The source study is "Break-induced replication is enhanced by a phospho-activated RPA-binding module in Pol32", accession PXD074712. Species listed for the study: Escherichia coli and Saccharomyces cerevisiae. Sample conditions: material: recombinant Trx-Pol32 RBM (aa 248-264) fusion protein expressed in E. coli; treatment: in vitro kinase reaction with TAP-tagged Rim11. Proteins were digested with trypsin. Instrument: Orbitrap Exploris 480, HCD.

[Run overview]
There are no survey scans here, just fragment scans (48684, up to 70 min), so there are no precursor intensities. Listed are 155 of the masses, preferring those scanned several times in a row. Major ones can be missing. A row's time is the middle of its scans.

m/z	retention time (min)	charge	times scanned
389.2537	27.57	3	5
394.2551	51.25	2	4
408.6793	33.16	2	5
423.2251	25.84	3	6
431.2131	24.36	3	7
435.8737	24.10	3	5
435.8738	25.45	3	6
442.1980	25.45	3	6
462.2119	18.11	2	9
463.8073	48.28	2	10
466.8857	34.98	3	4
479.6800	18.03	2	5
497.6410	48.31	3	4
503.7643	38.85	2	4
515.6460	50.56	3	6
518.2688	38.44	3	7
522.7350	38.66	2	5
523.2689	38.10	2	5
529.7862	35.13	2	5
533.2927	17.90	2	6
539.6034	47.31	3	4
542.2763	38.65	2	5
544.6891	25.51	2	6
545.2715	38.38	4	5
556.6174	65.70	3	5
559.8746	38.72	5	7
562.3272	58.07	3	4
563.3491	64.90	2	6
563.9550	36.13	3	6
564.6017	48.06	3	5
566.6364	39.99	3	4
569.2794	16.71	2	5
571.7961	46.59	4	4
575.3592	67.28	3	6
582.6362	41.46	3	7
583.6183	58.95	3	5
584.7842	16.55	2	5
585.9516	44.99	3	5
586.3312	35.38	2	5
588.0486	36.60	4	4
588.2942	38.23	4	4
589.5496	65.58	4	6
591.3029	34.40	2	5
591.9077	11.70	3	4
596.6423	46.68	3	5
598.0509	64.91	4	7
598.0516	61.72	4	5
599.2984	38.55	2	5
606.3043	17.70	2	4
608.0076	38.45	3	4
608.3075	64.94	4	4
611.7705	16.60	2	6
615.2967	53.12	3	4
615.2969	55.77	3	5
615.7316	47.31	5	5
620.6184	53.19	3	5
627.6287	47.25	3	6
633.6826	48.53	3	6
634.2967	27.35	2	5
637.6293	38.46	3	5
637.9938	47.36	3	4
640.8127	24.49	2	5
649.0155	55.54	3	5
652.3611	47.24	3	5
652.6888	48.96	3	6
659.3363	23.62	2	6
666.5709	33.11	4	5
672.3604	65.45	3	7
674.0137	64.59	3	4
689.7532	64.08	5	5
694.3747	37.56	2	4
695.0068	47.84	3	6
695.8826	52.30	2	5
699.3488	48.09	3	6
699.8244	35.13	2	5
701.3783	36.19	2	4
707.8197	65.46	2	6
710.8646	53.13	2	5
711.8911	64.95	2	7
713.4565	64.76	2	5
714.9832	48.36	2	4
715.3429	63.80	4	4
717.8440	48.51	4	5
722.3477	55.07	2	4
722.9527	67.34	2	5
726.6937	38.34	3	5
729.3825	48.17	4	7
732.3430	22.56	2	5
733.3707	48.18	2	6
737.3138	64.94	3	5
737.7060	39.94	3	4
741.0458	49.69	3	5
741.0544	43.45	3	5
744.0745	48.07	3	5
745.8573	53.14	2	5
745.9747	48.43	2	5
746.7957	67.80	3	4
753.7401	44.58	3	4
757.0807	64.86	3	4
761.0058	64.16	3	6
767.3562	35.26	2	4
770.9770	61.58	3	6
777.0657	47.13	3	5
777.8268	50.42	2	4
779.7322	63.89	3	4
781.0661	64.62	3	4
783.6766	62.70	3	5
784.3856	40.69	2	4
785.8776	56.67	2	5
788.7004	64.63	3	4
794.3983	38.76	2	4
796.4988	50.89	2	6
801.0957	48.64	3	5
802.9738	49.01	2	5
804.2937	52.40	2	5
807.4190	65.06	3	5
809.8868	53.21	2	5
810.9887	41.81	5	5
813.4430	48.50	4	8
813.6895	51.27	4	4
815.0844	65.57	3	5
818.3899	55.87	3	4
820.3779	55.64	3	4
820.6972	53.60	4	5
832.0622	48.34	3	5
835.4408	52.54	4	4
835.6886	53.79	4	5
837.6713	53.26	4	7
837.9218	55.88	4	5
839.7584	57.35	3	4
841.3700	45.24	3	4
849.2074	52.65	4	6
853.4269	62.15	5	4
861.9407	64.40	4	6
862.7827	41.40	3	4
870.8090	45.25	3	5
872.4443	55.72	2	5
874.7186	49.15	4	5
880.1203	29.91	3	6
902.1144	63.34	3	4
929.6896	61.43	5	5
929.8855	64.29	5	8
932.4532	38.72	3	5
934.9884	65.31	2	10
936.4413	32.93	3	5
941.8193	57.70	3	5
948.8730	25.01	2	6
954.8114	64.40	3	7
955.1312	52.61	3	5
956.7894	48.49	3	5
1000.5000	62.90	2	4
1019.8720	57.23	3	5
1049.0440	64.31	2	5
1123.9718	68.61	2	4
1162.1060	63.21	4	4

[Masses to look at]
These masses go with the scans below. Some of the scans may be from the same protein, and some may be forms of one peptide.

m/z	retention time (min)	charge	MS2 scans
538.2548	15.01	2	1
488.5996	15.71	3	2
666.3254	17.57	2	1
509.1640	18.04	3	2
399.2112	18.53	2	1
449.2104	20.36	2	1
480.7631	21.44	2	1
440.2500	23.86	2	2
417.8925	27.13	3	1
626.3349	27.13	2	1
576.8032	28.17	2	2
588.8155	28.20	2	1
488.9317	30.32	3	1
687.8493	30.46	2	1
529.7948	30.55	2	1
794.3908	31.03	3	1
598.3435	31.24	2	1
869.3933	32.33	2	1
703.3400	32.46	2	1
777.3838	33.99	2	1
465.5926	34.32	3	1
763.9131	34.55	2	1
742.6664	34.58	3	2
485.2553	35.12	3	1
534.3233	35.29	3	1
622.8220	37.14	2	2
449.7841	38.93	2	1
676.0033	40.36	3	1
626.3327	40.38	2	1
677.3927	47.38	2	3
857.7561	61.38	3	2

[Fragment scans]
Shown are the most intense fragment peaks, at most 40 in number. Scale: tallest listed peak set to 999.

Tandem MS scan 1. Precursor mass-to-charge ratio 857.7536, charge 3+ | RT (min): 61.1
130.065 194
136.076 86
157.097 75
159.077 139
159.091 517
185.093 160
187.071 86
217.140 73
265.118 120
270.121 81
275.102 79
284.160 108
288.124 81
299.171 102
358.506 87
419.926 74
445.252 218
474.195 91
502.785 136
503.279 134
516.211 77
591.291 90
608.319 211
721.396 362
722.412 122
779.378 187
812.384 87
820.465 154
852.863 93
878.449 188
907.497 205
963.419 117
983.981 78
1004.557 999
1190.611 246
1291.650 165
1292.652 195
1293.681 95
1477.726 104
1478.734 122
Assignment: EYASTIMNAIWTGEPSVIYGNVR, probability 90%
From: Alpha-galactosidase (melA, P06720)
Matched peaks:
136.076: imm(Y)
157.097: int(PS-CO)
159.077: int(AS)
159.091: imm(W)
185.093: int(PS)
187.071: int(GE)
265.118: a2
275.102: b2-H2O
284.160: int(PSV)
299.171: int(NAI)
445.252: y4
474.195: int(WTGE)
502.785: y9(2+)
591.291: y5-NH3
608.319: y5
721.396: y6
820.465: y7
907.497: y8
963.419: b9-H2O
1004.557: y9
1190.611: y11
1291.650: y12
1292.652: y12 iso1
1477.726: y13
1478.734: y13 iso1

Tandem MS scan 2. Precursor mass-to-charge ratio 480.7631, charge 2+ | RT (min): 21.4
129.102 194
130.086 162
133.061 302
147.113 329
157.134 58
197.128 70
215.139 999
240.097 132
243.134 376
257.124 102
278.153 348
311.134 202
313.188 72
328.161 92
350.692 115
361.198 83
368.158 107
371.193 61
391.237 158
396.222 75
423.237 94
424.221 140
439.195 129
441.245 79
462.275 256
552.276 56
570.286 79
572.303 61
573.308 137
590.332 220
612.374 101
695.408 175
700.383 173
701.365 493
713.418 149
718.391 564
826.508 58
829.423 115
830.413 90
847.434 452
Assignment: LEQQALMK, probability 99%
From: Chaperone protein ClpB (clpB, P63285)
Matched peaks:
129.102: y1-H2O
130.086: y1-NH3
147.113: y1
215.139: a2
243.134: b2
257.124: int(QQ)
278.153: y2
313.188: int(QAL)
328.161: int(QQA)
371.193: b3
391.237: y3
424.221: y7(2+)
441.245: int(QQAL)
462.275: y4
552.276: b5-H2O
570.286: b5
573.308: y5-NH3
590.332: y5
701.365: y6-NH3
718.391: y6
829.423: y7-H2O
830.413: y7-NH3
847.434: y7

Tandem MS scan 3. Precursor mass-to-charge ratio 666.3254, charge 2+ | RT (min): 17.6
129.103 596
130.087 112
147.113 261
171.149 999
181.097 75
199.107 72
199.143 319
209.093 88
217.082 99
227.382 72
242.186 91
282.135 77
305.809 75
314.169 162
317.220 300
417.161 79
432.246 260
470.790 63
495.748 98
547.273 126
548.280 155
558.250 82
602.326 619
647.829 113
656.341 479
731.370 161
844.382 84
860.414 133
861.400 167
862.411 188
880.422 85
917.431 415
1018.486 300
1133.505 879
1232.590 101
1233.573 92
Assignment: VVDTGEEPQTTR, probability 99%
From: Endonuclease 8 (nei, P50465)
Matched peaks:
171.149: a2
199.143: b2
217.082: int(DT)
314.169: b3
417.161: int(TGEE)
558.250: y10-H2O(2+)
602.326: y5
731.370: y6
860.414: y7
917.431: y8
1018.486: y9
1133.505: y10
1232.590: y11

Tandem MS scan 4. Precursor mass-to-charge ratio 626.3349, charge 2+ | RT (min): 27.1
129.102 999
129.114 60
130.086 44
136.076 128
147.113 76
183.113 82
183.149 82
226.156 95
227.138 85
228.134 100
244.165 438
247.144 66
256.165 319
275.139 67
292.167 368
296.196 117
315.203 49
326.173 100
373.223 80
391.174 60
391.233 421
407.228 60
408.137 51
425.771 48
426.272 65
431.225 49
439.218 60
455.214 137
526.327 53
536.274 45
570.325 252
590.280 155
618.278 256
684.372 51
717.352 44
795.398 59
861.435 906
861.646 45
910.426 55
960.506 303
Assignment: YKVPLDEYPK, probability 99%
From: Alpha-galactosidase (melA, P06720)
Matched peaks:
129.102: y1-H2O
130.086: y1-NH3
136.076: imm(Y)
147.113: y1
226.156: y2-H2O
227.138: y2-NH3
244.165: y2
275.139: b2-NH3
292.167: b2
326.173: int(PLD)
373.223: b3-H2O
391.233: b3
407.228: y3
431.225: y7(2+)
455.214: int(PLDE)
536.274: y4
618.278: int(PLDEY)
861.435: y7
960.506: y8

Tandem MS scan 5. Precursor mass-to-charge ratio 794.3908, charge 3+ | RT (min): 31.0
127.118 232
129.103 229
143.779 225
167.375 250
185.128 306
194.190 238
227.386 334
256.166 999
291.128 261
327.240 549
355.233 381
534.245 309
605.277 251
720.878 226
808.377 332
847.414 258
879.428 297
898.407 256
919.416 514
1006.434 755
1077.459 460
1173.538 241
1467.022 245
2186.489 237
Assignment: LAAVPAAGPASAGGAAAASGDAAAEEEK, probability 90%
From: Large ribosomal subunit protein P2A (RPP2A, P05319, Saccharomyces cerevisiae)
Matched peaks:
129.103: y1-H2O
185.128: b2
256.166: b3
327.240: a4
355.233: b4
534.245: y4
605.277: y5
808.377: y19-H2O(2+)
919.416: y9
1006.434: y10
1077.459: y11

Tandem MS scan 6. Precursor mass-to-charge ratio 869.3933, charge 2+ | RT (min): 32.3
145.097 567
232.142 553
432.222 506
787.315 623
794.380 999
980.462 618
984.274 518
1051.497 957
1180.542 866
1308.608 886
Assignment: TAEQQEAWQAYAEGR, probability 99%
From: DNA mismatch repair protein MutL (mutL, P23367)
Matched peaks:
145.097: a2
232.142: y2
432.222: y4
794.380: y7
980.462: y8
1051.497: y9
1180.542: y10
1308.608: y11

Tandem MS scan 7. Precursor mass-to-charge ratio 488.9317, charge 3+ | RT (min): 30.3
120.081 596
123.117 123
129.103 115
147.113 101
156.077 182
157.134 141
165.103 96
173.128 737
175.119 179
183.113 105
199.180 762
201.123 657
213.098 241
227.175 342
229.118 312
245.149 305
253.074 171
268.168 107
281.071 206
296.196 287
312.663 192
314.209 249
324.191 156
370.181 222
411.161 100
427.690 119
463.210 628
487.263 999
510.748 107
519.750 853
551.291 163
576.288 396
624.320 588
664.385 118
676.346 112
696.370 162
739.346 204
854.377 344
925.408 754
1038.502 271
Assignment: LSILIADDHPTNR, probability 99%
From: Sensor protein EvgS (evgS, P58402)
Matched peaks:
173.128: a2
175.119: y1
183.113: b2-H2O
199.180: int(IL-CO)
201.123: b2
227.175: int(IL)
296.196: b3-H2O
312.663: y5(2+)
314.209: b3
370.181: y6(2+)
427.690: y7(2+)
463.210: y8(2+)
487.263: y4
510.748: y9-H2O(2+)
519.750: y9(2+)
576.288: y10(2+)
624.320: y5
676.346: y12(2+)
739.346: y6
854.377: y7
925.408: y8
1038.502: y9

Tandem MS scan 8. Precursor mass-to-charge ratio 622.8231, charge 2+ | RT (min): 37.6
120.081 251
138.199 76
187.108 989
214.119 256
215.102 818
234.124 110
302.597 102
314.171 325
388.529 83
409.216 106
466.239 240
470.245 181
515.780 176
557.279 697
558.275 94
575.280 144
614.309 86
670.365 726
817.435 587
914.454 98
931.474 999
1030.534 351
Assignment: DVVNFISHGTR, probability 99%
From: ATP-dependent Clp protease ATP-binding subunit ClpA (clpA, P0ABI1)
Matched peaks:
120.081: imm(F)
187.108: a2
214.119: int(VN)
215.102: b2
314.171: b3
409.216: y7(2+)
466.239: y8(2+)
470.245: y4
515.780: y9(2+)
557.279: y5
575.280: b5
614.309: parent-NH3(2+)
670.365: y6
817.435: y7
914.454: y8-NH3
931.474: y8
1030.534: y9

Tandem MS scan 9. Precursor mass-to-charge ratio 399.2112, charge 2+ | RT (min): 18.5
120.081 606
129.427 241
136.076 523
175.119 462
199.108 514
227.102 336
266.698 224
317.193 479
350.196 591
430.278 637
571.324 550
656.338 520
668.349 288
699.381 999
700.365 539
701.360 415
Assignment: PEGPEIR, probability 60%
From: Endonuclease 8 (nei, P50465), if the peptide is right
Matched peaks:
175.119: y1
199.108: a2
227.102: b2
571.324: y5
700.365: y6

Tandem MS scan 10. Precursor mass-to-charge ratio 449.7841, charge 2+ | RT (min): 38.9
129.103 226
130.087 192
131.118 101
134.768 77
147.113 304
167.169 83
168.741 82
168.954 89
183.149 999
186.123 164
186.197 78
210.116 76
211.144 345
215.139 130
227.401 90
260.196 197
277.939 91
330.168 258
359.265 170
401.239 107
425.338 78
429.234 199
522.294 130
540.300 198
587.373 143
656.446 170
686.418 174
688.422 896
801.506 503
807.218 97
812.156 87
Assignment: PLTLDVLK, probability 99%
From: Sensor protein EvgS (evgS, P58402)
Matched peaks:
129.103: y1-H2O
130.087: y1-NH3
147.113: y1
183.149: a2
211.144: b2
215.139: int(LT)
260.196: y2
330.168: int(TLD)
359.265: y3
429.234: int(TLDV)
522.294: b5-H2O
540.300: b5
587.373: y5
688.422: y6
801.506: y7

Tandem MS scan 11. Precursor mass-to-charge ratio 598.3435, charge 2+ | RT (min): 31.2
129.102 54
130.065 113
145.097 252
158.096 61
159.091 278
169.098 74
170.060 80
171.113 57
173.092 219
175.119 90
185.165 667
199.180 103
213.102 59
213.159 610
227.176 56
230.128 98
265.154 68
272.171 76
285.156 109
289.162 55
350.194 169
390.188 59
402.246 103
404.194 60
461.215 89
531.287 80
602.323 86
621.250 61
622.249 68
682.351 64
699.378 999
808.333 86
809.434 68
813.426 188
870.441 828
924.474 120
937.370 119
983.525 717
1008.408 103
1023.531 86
Assignment: VLLGNPAEINR, probability 99%
From: Phosphate acetyltransferase (pta, P0A9M8)
Matched peaks:
169.098: int(PA)
171.113: int(LG)
175.119: y1
185.165: a2
199.180: int(LL-CO)
213.159: b2
227.176: int(LL)
285.156: int(LGN)
289.162: y2
350.194: y6(2+)
402.246: y3
531.287: y4
602.323: y5
682.351: y6-NH3
699.378: y6
813.426: y7
870.441: y8
983.525: y9

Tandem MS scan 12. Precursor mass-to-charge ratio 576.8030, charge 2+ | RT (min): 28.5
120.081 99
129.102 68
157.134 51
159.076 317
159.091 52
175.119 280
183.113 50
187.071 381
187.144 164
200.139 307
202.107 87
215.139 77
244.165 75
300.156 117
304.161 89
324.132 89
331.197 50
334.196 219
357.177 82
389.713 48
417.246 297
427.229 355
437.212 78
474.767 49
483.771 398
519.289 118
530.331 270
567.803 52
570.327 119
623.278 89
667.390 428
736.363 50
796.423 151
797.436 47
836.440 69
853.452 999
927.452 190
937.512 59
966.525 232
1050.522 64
Assignment: DALGEHILER, probability 99%
From: Phosphoenolpyruvate carboxylase (ppc, P00864)
Matched peaks:
159.076: a2
175.119: y1
187.071: b2
300.156: b3
304.161: y2
324.132: int(GEH)
334.196: y5(2+)
357.177: b4
389.713: y6-H2O(2+)
417.246: y3
427.229: y7(2+)
437.212: int(LGEH)
474.767: y8-H2O(2+)
483.771: y8(2+)
519.289: y9(2+)
530.331: y4
567.803: parent-H2O(2+)
623.278: b6
667.390: y5
736.363: b7
796.423: y6
853.452: y7

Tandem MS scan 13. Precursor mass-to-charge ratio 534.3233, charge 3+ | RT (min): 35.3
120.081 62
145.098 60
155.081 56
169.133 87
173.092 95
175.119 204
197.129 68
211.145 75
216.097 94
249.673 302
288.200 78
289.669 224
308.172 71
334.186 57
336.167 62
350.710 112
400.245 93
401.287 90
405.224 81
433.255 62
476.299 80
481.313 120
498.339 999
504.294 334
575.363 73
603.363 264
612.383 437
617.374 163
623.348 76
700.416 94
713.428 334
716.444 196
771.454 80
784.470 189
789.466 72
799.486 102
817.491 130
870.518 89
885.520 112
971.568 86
Assignment: VPVHAVLTATNPLIR, probability 99%
From: UPF0759 protein YecE (yecE, Q8XCI6)
Matched peaks:
145.098: int(TA-CO)
155.081: int(TA-H2O)
169.133: a2
173.092: int(TA)
175.119: y1
197.129: b2
211.145: int(PL)
216.097: int(TN)
249.673: y4(2+)
288.200: y2
308.172: int(VHA)
334.186: int(PVH)
400.245: b8-H2O(2+)
401.287: y3
405.224: int(PVHA)
433.255: b4
476.299: a5
481.313: y4-NH3
498.339: y4
504.294: b5
575.363: a6
603.363: b6
612.383: y5
617.374: int(PVHAVL)
713.428: y6
716.444: b7
784.470: y7
799.486: b8-H2O
817.491: b8
870.518: b9-H2O
885.520: y8
971.568: b10-H2O

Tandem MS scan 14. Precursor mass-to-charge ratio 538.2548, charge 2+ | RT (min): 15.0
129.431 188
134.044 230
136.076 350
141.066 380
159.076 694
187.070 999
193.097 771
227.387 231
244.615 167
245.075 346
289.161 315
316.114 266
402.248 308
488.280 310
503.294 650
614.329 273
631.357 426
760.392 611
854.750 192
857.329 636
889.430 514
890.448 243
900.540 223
Assignment: GEEEQTLNR, probability 99%
From: UPF0759 protein YecE (yecE, Q8XCI6)
Matched peaks:
159.076: a2
187.070: b2
289.161: y2
316.114: b3
402.248: y3
503.294: y4
614.329: y5-NH3
631.357: y5
760.392: y6
889.430: y7

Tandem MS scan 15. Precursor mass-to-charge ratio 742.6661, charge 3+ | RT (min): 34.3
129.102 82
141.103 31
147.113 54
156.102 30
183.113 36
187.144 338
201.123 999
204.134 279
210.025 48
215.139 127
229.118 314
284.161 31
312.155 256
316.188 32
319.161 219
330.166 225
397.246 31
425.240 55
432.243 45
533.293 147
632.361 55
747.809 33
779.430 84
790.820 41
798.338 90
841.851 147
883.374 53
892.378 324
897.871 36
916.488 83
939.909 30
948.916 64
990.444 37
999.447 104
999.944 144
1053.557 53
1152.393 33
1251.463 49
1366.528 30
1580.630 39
Assignment: no reliable match

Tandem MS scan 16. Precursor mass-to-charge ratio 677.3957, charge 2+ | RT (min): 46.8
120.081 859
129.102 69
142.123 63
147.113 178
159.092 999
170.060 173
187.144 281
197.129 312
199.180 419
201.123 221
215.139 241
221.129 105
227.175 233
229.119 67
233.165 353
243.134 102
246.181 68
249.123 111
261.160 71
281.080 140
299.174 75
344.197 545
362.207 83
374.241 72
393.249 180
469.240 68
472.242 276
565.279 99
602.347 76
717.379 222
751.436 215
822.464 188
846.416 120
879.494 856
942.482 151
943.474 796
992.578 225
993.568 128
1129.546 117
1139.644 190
Assignment: ITFIGAGSTIFVK, probability 99%
From: Alpha-galactosidase (melA, P06720)
Matched peaks:
120.081: imm(F)
129.102: y1-H2O
147.113: y1
187.144: a2
197.129: b2-H2O
215.139: b2
221.129: int(TF-CO)
233.165: int(FI-CO)
246.181: y2
249.123: int(TF)
261.160: int(FI)
344.197: b3-H2O
362.207: b3
393.249: y3
751.436: y7
822.464: y8
879.494: y9
992.578: y10
1139.644: y11

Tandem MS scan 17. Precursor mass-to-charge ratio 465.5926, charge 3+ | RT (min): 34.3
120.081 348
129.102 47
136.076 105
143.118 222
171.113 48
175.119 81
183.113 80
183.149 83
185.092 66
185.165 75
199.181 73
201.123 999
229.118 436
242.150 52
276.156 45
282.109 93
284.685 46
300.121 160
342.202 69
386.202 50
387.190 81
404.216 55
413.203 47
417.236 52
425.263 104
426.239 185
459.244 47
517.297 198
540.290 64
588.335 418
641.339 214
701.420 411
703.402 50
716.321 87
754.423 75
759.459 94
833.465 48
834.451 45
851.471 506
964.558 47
Assignment: IDTTLPLTDIHR, probability 99%
From: Adenosine deaminase (add, P22333)
Matched peaks:
175.119: y1
201.123: a2
229.118: b2
413.203: b4-H2O
417.236: y7-H2O(2+)
425.263: y3
426.239: y7(2+)
540.290: y4
641.339: b6
754.423: b7
833.465: y7-H2O
834.451: y7-NH3
851.471: y7
964.558: y8

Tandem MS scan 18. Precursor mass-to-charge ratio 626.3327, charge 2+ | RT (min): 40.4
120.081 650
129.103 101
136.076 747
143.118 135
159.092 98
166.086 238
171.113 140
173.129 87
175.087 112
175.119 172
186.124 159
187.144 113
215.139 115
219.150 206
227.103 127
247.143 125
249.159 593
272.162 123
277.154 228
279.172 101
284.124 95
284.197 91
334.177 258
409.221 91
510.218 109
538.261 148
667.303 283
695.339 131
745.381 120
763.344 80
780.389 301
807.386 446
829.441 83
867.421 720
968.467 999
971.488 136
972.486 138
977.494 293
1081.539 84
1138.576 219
Assignment: LGITSLEEYAR, probability 99%
From: UPF0759 protein YecE (yecE, Q8XCI6)
Matched peaks:
136.076: imm(Y)
143.118: a2
171.113: b2
175.119: y1
187.144: int(IT-CO)
215.139: int(IT)
272.162: int(GIT)
284.197: b3
409.221: y3
538.261: y4
667.303: y5
780.389: y6
867.421: y7
968.467: y8
1138.576: y10

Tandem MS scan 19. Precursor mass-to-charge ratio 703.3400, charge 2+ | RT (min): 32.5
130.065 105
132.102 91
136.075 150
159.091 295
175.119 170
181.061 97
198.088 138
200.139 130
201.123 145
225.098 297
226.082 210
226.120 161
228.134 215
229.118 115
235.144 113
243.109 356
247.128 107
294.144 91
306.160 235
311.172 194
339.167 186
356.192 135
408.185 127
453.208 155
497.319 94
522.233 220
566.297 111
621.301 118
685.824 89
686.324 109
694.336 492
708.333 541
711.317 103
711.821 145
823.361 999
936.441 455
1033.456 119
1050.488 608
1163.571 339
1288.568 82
Assignment: QNLNIDSVSEMR, probability 99%
From: NADH-quinone oxidoreductase subunit K (nuoK, P0AFE6)
Matched peaks:
175.119: y1
200.139: int(NL-CO)
201.123: int(ID-CO)
225.098: b2-H2O
226.082: b2-NH3
228.134: int(NL)
229.118: int(ID)
243.109: b2
306.160: y2
339.167: b3-NH3
356.192: b3
453.208: b4-NH3
522.233: y4
566.297: b5-NH3
621.301: y5
694.336: parent-H2O(2+)
708.333: y6
823.361: y7
936.441: y8
1033.456: y9-NH3
1050.488: y9
1163.571: y10

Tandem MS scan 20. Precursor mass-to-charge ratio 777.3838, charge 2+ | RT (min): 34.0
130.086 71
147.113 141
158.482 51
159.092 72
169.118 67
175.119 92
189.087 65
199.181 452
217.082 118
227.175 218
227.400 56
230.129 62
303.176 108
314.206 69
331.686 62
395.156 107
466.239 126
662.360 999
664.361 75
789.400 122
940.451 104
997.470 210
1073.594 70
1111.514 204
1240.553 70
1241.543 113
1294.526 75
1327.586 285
Assignment: LLSENGYDPVYGAR, probability 99%
From: Chaperone protein ClpB (clpB, P63285)
Matched peaks:
175.119: y1
189.087: int(SE-CO)
199.181: a2
217.082: int(SE)
227.175: b2
303.176: y3
314.206: b3
466.239: y4
662.360: y6
940.451: y8
997.470: y9
1111.514: y10
1240.553: y11
1327.586: y12

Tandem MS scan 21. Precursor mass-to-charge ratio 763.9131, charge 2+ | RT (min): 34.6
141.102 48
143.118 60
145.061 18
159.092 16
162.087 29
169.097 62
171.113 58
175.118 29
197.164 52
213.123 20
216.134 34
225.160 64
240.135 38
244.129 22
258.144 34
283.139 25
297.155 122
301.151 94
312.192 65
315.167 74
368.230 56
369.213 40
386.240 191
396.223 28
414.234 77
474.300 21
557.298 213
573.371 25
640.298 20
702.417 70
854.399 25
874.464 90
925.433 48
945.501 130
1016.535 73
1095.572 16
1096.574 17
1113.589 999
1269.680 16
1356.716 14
Assignment: GLSGVPAAGDEVTVVR, probability 99%
From: Translation initiation factor IF-2 (infB, P0A706)
Matched peaks:
141.102: int(PA-CO)
143.118: a2
145.061: int(SG)
169.097: int(PA)
171.113: b2
175.118: y1
240.135: b3-H2O
244.129: int(SGV)
258.144: b3
297.155: b4-H2O
315.167: b4
386.240: a5
396.223: b5-H2O
414.234: b5
474.300: y4
557.298: y11(2+)
573.371: y5
702.417: y6
874.464: y8
945.501: y9
1016.535: y10
1095.572: y11-H2O
1096.574: y11-H2O iso1
1113.589: y11
1269.680: y13
1356.716: y14

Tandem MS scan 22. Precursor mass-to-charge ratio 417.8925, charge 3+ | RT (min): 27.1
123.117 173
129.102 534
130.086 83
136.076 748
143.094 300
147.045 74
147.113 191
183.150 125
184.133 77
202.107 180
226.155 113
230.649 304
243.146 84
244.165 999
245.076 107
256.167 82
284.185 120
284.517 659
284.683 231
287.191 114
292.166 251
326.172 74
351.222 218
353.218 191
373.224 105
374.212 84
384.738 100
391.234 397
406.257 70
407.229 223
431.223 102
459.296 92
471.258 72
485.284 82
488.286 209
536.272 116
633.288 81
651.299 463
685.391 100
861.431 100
The same neutral mass as scan 4, in a different charge state and at about the same time. Shared peaks include scan 4's b2, b3, y1, y2, y3, y4, y7 and y7(2+).
Assignment: YKVPLDEYPK, probability 99%
From: Alpha-galactosidase (melA, P06720)
Matched peaks:
129.102: y1-H2O
130.086: y1-NH3
136.076: imm(Y)
147.113: y1
226.155: y2-H2O
244.165: y2
245.076: int(DE)
292.166: b2
326.172: int(PLD)
373.224: b3-H2O
391.234: b3
407.229: y3
431.223: y7(2+)
471.258: b4-NH3
488.286: b4
536.272: y4
633.288: y5-H2O
651.299: y5
861.431: y7

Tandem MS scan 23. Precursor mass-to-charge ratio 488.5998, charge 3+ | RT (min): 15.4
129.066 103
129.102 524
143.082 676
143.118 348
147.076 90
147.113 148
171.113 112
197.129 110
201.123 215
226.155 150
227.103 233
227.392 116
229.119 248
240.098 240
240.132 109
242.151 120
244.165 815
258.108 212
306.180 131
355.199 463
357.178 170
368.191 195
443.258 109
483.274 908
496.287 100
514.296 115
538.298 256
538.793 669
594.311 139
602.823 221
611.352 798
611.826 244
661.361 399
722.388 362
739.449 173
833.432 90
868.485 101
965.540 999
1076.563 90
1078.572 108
Assignment: AAVEQPEKPAAQPK, probability 99%
From: Small ribosomal subunit protein uS3 (rpsC, P0A7V5)
Matched peaks:
129.102: y1-H2O
143.082: b2
143.118: int(AV-CO)
147.113: y1
171.113: int(AV)
201.123: int(VE-CO)
226.155: y2-H2O
227.103: int(PE)
229.119: int(VE)
240.098: int(EQ-H2O)
240.132: int(PAA)
242.151: b3
244.165: y2
258.108: int(EQ)
306.180: y6(2+)
355.199: y3-NH3
357.178: int(VEQ)
368.191: int(PAAQ)
443.258: y4
483.274: y9(2+)
514.296: y5
538.298: y10-H2O(2+)
538.793: y10-NH3(2+)
602.823: y11-H2O(2+)
611.352: y6
611.826: y11(2+)
661.361: y12(2+)
739.449: y7
868.485: y8
965.540: y9
1076.563: y10-NH3

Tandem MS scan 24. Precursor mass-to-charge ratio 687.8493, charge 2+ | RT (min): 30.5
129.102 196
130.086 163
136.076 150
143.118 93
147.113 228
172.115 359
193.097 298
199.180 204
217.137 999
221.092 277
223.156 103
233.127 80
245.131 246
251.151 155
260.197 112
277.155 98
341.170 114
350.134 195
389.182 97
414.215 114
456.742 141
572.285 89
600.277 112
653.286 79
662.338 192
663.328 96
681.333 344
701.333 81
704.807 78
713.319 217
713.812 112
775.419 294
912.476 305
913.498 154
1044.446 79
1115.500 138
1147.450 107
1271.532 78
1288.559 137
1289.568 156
Assignment: GYEIHISDEALK, probability 99%
From: Chaperone protein ClpB (clpB, P63285)
Matched peaks:
129.102: y1-H2O
130.086: y1-NH3
136.076: imm(Y)
147.113: y1
193.097: a2
221.092: b2
260.197: y2
350.134: b3
456.742: y8(2+)
572.285: a5
600.277: b5
662.338: y6
775.419: y7
912.476: y8
1115.500: b10

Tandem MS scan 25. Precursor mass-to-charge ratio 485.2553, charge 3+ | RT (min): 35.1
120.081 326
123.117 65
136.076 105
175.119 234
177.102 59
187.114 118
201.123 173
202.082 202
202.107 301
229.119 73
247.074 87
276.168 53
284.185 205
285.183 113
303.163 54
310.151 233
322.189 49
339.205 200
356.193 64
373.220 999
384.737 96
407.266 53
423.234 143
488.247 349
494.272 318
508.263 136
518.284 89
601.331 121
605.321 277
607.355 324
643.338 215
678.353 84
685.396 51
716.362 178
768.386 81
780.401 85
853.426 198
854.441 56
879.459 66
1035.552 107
Assignment: TAHIALMDIDPTR, probability 99%
From: Alpha-galactosidase (melA, P06720)
Matched peaks:
175.119: y1
187.114: y3(2+)
201.123: int(DI-CO)
229.119: int(DI)
247.074: int(MD)
276.168: y2
310.151: b3
322.189: int(AHI)
356.193: y3-NH3
373.220: y3
423.234: b4
488.247: y4
494.272: b5
601.331: y5
607.355: b6
716.362: y6
853.426: b8

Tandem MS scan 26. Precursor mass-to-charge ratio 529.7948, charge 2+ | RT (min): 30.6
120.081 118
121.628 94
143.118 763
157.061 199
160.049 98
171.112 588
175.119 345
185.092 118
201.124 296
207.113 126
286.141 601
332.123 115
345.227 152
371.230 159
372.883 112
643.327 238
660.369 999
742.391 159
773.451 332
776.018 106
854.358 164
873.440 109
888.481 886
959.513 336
Assignment: VADIESVVAR, probability 99%
From: ATP-dependent Clp protease ATP-binding subunit ClpA (clpA, P0ABI1)
Matched peaks:
143.118: a2
171.112: b2
175.119: y1
286.141: b3
345.227: y3
660.369: y6
773.451: y7
888.481: y8
959.513: y9

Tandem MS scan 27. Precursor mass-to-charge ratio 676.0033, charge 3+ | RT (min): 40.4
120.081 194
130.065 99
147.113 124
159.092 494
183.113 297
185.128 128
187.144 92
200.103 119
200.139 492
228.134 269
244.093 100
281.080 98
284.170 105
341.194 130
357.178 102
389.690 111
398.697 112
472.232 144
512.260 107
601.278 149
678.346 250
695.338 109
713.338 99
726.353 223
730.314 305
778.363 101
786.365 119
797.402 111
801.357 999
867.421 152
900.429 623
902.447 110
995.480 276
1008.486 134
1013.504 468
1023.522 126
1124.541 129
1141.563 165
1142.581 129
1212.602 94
Assignment: QVIDQETAQLVAEEMGHK, probability 99%
From: Translation initiation factor IF-2 (infB, P0A706)
Matched peaks:
147.113: y1
200.103: int(AQ)
200.139: a2
228.134: b2
244.093: int(DQ)
284.170: y2
341.194: y3
357.178: int(IDQ)
472.232: y4
601.278: y5
695.338: b6-H2O
713.338: b6
730.314: y6
801.357: y7
867.421: b8-H2O
900.429: y8
995.480: b9-H2O
1013.504: b9
1124.541: y10-NH3
1141.563: y10
1212.602: y11

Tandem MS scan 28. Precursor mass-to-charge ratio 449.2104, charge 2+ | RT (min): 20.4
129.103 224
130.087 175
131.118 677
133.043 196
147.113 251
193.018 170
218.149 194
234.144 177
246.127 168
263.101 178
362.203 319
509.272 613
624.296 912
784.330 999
Assignment: IC[Carbamidomethyl]DFGSAK, probability 50% or LC[Carbamidomethyl]DFGSAK, probability 50%
From: Serine/threonine-protein kinase MRK1 (MRK1, P50873, Saccharomyces cerevisiae) (or a close relative)
Matched peaks (best match):
129.103: y1-H2O
130.087: y1-NH3
133.043: imm(C(cam))
147.113: y1
218.149: y2
246.127: a2
263.101: int(DF)
362.203: y4
509.272: y5
624.296: y6
784.330: y7

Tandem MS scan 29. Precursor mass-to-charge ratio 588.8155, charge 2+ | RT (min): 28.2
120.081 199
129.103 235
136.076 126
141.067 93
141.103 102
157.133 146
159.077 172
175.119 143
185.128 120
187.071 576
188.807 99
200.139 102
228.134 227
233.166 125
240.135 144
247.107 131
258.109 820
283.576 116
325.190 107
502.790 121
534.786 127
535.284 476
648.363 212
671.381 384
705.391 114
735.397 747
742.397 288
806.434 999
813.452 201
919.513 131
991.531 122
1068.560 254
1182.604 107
Assignment: GEALASISSVSR, probability 99%
From: DNA mismatch repair protein MutL (mutL, P23367)
Matched peaks:
157.133: int(AL-CO)
159.077: a2
175.119: y1
185.128: int(AL)
187.071: b2
258.109: b3
535.284: y5
648.363: y6
735.397: y7
806.434: y8
919.513: y9

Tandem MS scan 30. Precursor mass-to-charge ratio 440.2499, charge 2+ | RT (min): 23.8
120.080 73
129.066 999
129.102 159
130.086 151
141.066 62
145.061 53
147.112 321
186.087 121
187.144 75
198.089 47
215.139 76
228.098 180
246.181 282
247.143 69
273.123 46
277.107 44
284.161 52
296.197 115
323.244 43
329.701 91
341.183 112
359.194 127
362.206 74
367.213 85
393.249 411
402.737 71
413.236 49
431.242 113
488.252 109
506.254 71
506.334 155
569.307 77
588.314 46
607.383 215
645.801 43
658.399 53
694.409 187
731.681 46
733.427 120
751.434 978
Against scan 16, this peptide measures about 474.29 Da lighter. The peaks in common include that scan's y1, y2, y3 and y7.
Assignment: GAGSTIFVK, probability 99%
From: Alpha-galactosidase (melA, P06720)
Matched peaks:
120.080: imm(F)
129.066: b2
129.102: y1-H2O
130.086: y1-NH3
145.061: int(GS)
147.112: y1
186.087: b3
187.144: int(TI-CO)
215.139: int(TI)
246.181: y2
247.143: int(FV)
359.194: int(GSTI)
362.206: int(TIF)
367.213: y7-H2O(2+)
393.249: y3
402.737: y8-H2O(2+)
431.242: parent-H2O(2+)
506.334: y4
607.383: y5
694.409: y6
733.427: y7-H2O
751.434: y7

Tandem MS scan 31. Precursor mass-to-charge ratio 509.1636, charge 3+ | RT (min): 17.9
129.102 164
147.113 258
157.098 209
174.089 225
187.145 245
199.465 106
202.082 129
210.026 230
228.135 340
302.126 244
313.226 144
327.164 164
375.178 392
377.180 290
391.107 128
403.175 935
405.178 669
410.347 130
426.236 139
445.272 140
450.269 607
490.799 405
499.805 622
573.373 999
Assignment: unknown

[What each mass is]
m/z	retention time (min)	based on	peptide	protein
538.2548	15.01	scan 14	GEEEQTLNR	yecE
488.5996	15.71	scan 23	AAVEQPEKPAAQPK	rpsC
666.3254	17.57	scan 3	VVDTGEEPQTTR	nei
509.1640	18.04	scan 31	unknown	-
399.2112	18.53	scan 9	PEGPEIR (uncertain)	nei, if the peptide is right
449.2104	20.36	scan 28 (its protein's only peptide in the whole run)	IC[Carbamidomethyl]DFGSAK (I or L uncertain)	MRK1 (or a close relative) (rests on one peptide)
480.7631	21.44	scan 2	LEQQALMK	clpB
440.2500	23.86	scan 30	GAGSTIFVK	melA
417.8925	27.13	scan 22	YKVPLDEYPK	melA
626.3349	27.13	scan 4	YKVPLDEYPK	melA
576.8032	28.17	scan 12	DALGEHILER	ppc
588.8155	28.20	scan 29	GEALASISSVSR	mutL
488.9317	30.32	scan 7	LSILIADDHPTNR	evgS
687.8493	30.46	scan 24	GYEIHISDEALK	clpB
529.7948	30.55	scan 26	VADIESVVAR	clpA
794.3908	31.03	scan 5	LAAVPAAGPASAGGAAAASGDAAAEEEK	RPP2A
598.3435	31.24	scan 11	VLLGNPAEINR	pta
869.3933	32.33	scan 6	TAEQQEAWQAYAEGR	mutL
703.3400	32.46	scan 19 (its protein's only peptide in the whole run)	QNLNIDSVSEMR	nuoK (rests on one peptide)
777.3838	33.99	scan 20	LLSENGYDPVYGAR	clpB
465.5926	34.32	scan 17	IDTTLPLTDIHR	add
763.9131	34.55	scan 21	GLSGVPAAGDEVTVVR	infB
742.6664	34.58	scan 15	unknown	-
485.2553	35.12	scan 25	TAHIALMDIDPTR	melA
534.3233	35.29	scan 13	VPVHAVLTATNPLIR	yecE
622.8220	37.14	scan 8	DVVNFISHGTR	clpA
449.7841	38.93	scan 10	PLTLDVLK	evgS
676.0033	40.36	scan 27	QVIDQETAQLVAEEMGHK	infB
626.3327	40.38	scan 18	LGITSLEEYAR	yecE
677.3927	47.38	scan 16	ITFIGAGSTIFVK	melA
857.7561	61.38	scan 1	EYASTIMNAIWTGEPSVIYGNVR	melA

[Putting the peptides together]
- Scans 1, 4, 16, 22, 25 and 30: 5 peptides of Alpha-galactosidase (melA, P06720). These scans cover residues 7-19, 33-45, 288-297 and 326-348 of its 451 residues.
- Scans 2, 20 and 24: 3 peptides of Chaperone protein ClpB (clpB, P63285). These scans cover residues 424-431 and 790-815 of its 857 residues.
- Scans 6 and 29: 2 peptides of DNA mismatch repair protein MutL (mutL, P23367). These scans cover residues 96-107 and 114-128 of its 615 residues.
- Scans 7 and 10: 2 peptides of Sensor protein EvgS (evgS, P58402). These scans cover residues 959-971 and 1060-1067 of its 1197 residues.
- Scans 8 and 26: 2 peptides of ATP-dependent Clp protease ATP-binding subunit ClpA (clpA, P0ABI1). These scans cover residues 133-143 and 423-432 of its 758 residues.
- Scans 13, 14 and 18: 3 peptides of UPF0759 protein YecE (yecE, Q8XCI6). These scans cover residues 17-27, 140-148 and 185-199 of its 272 residues.
- Scans 21 and 27: 2 peptides of Translation initiation factor IF-2 (infB, P0A706). These scans cover residues 347-364 and 630-645 of its 890 residues.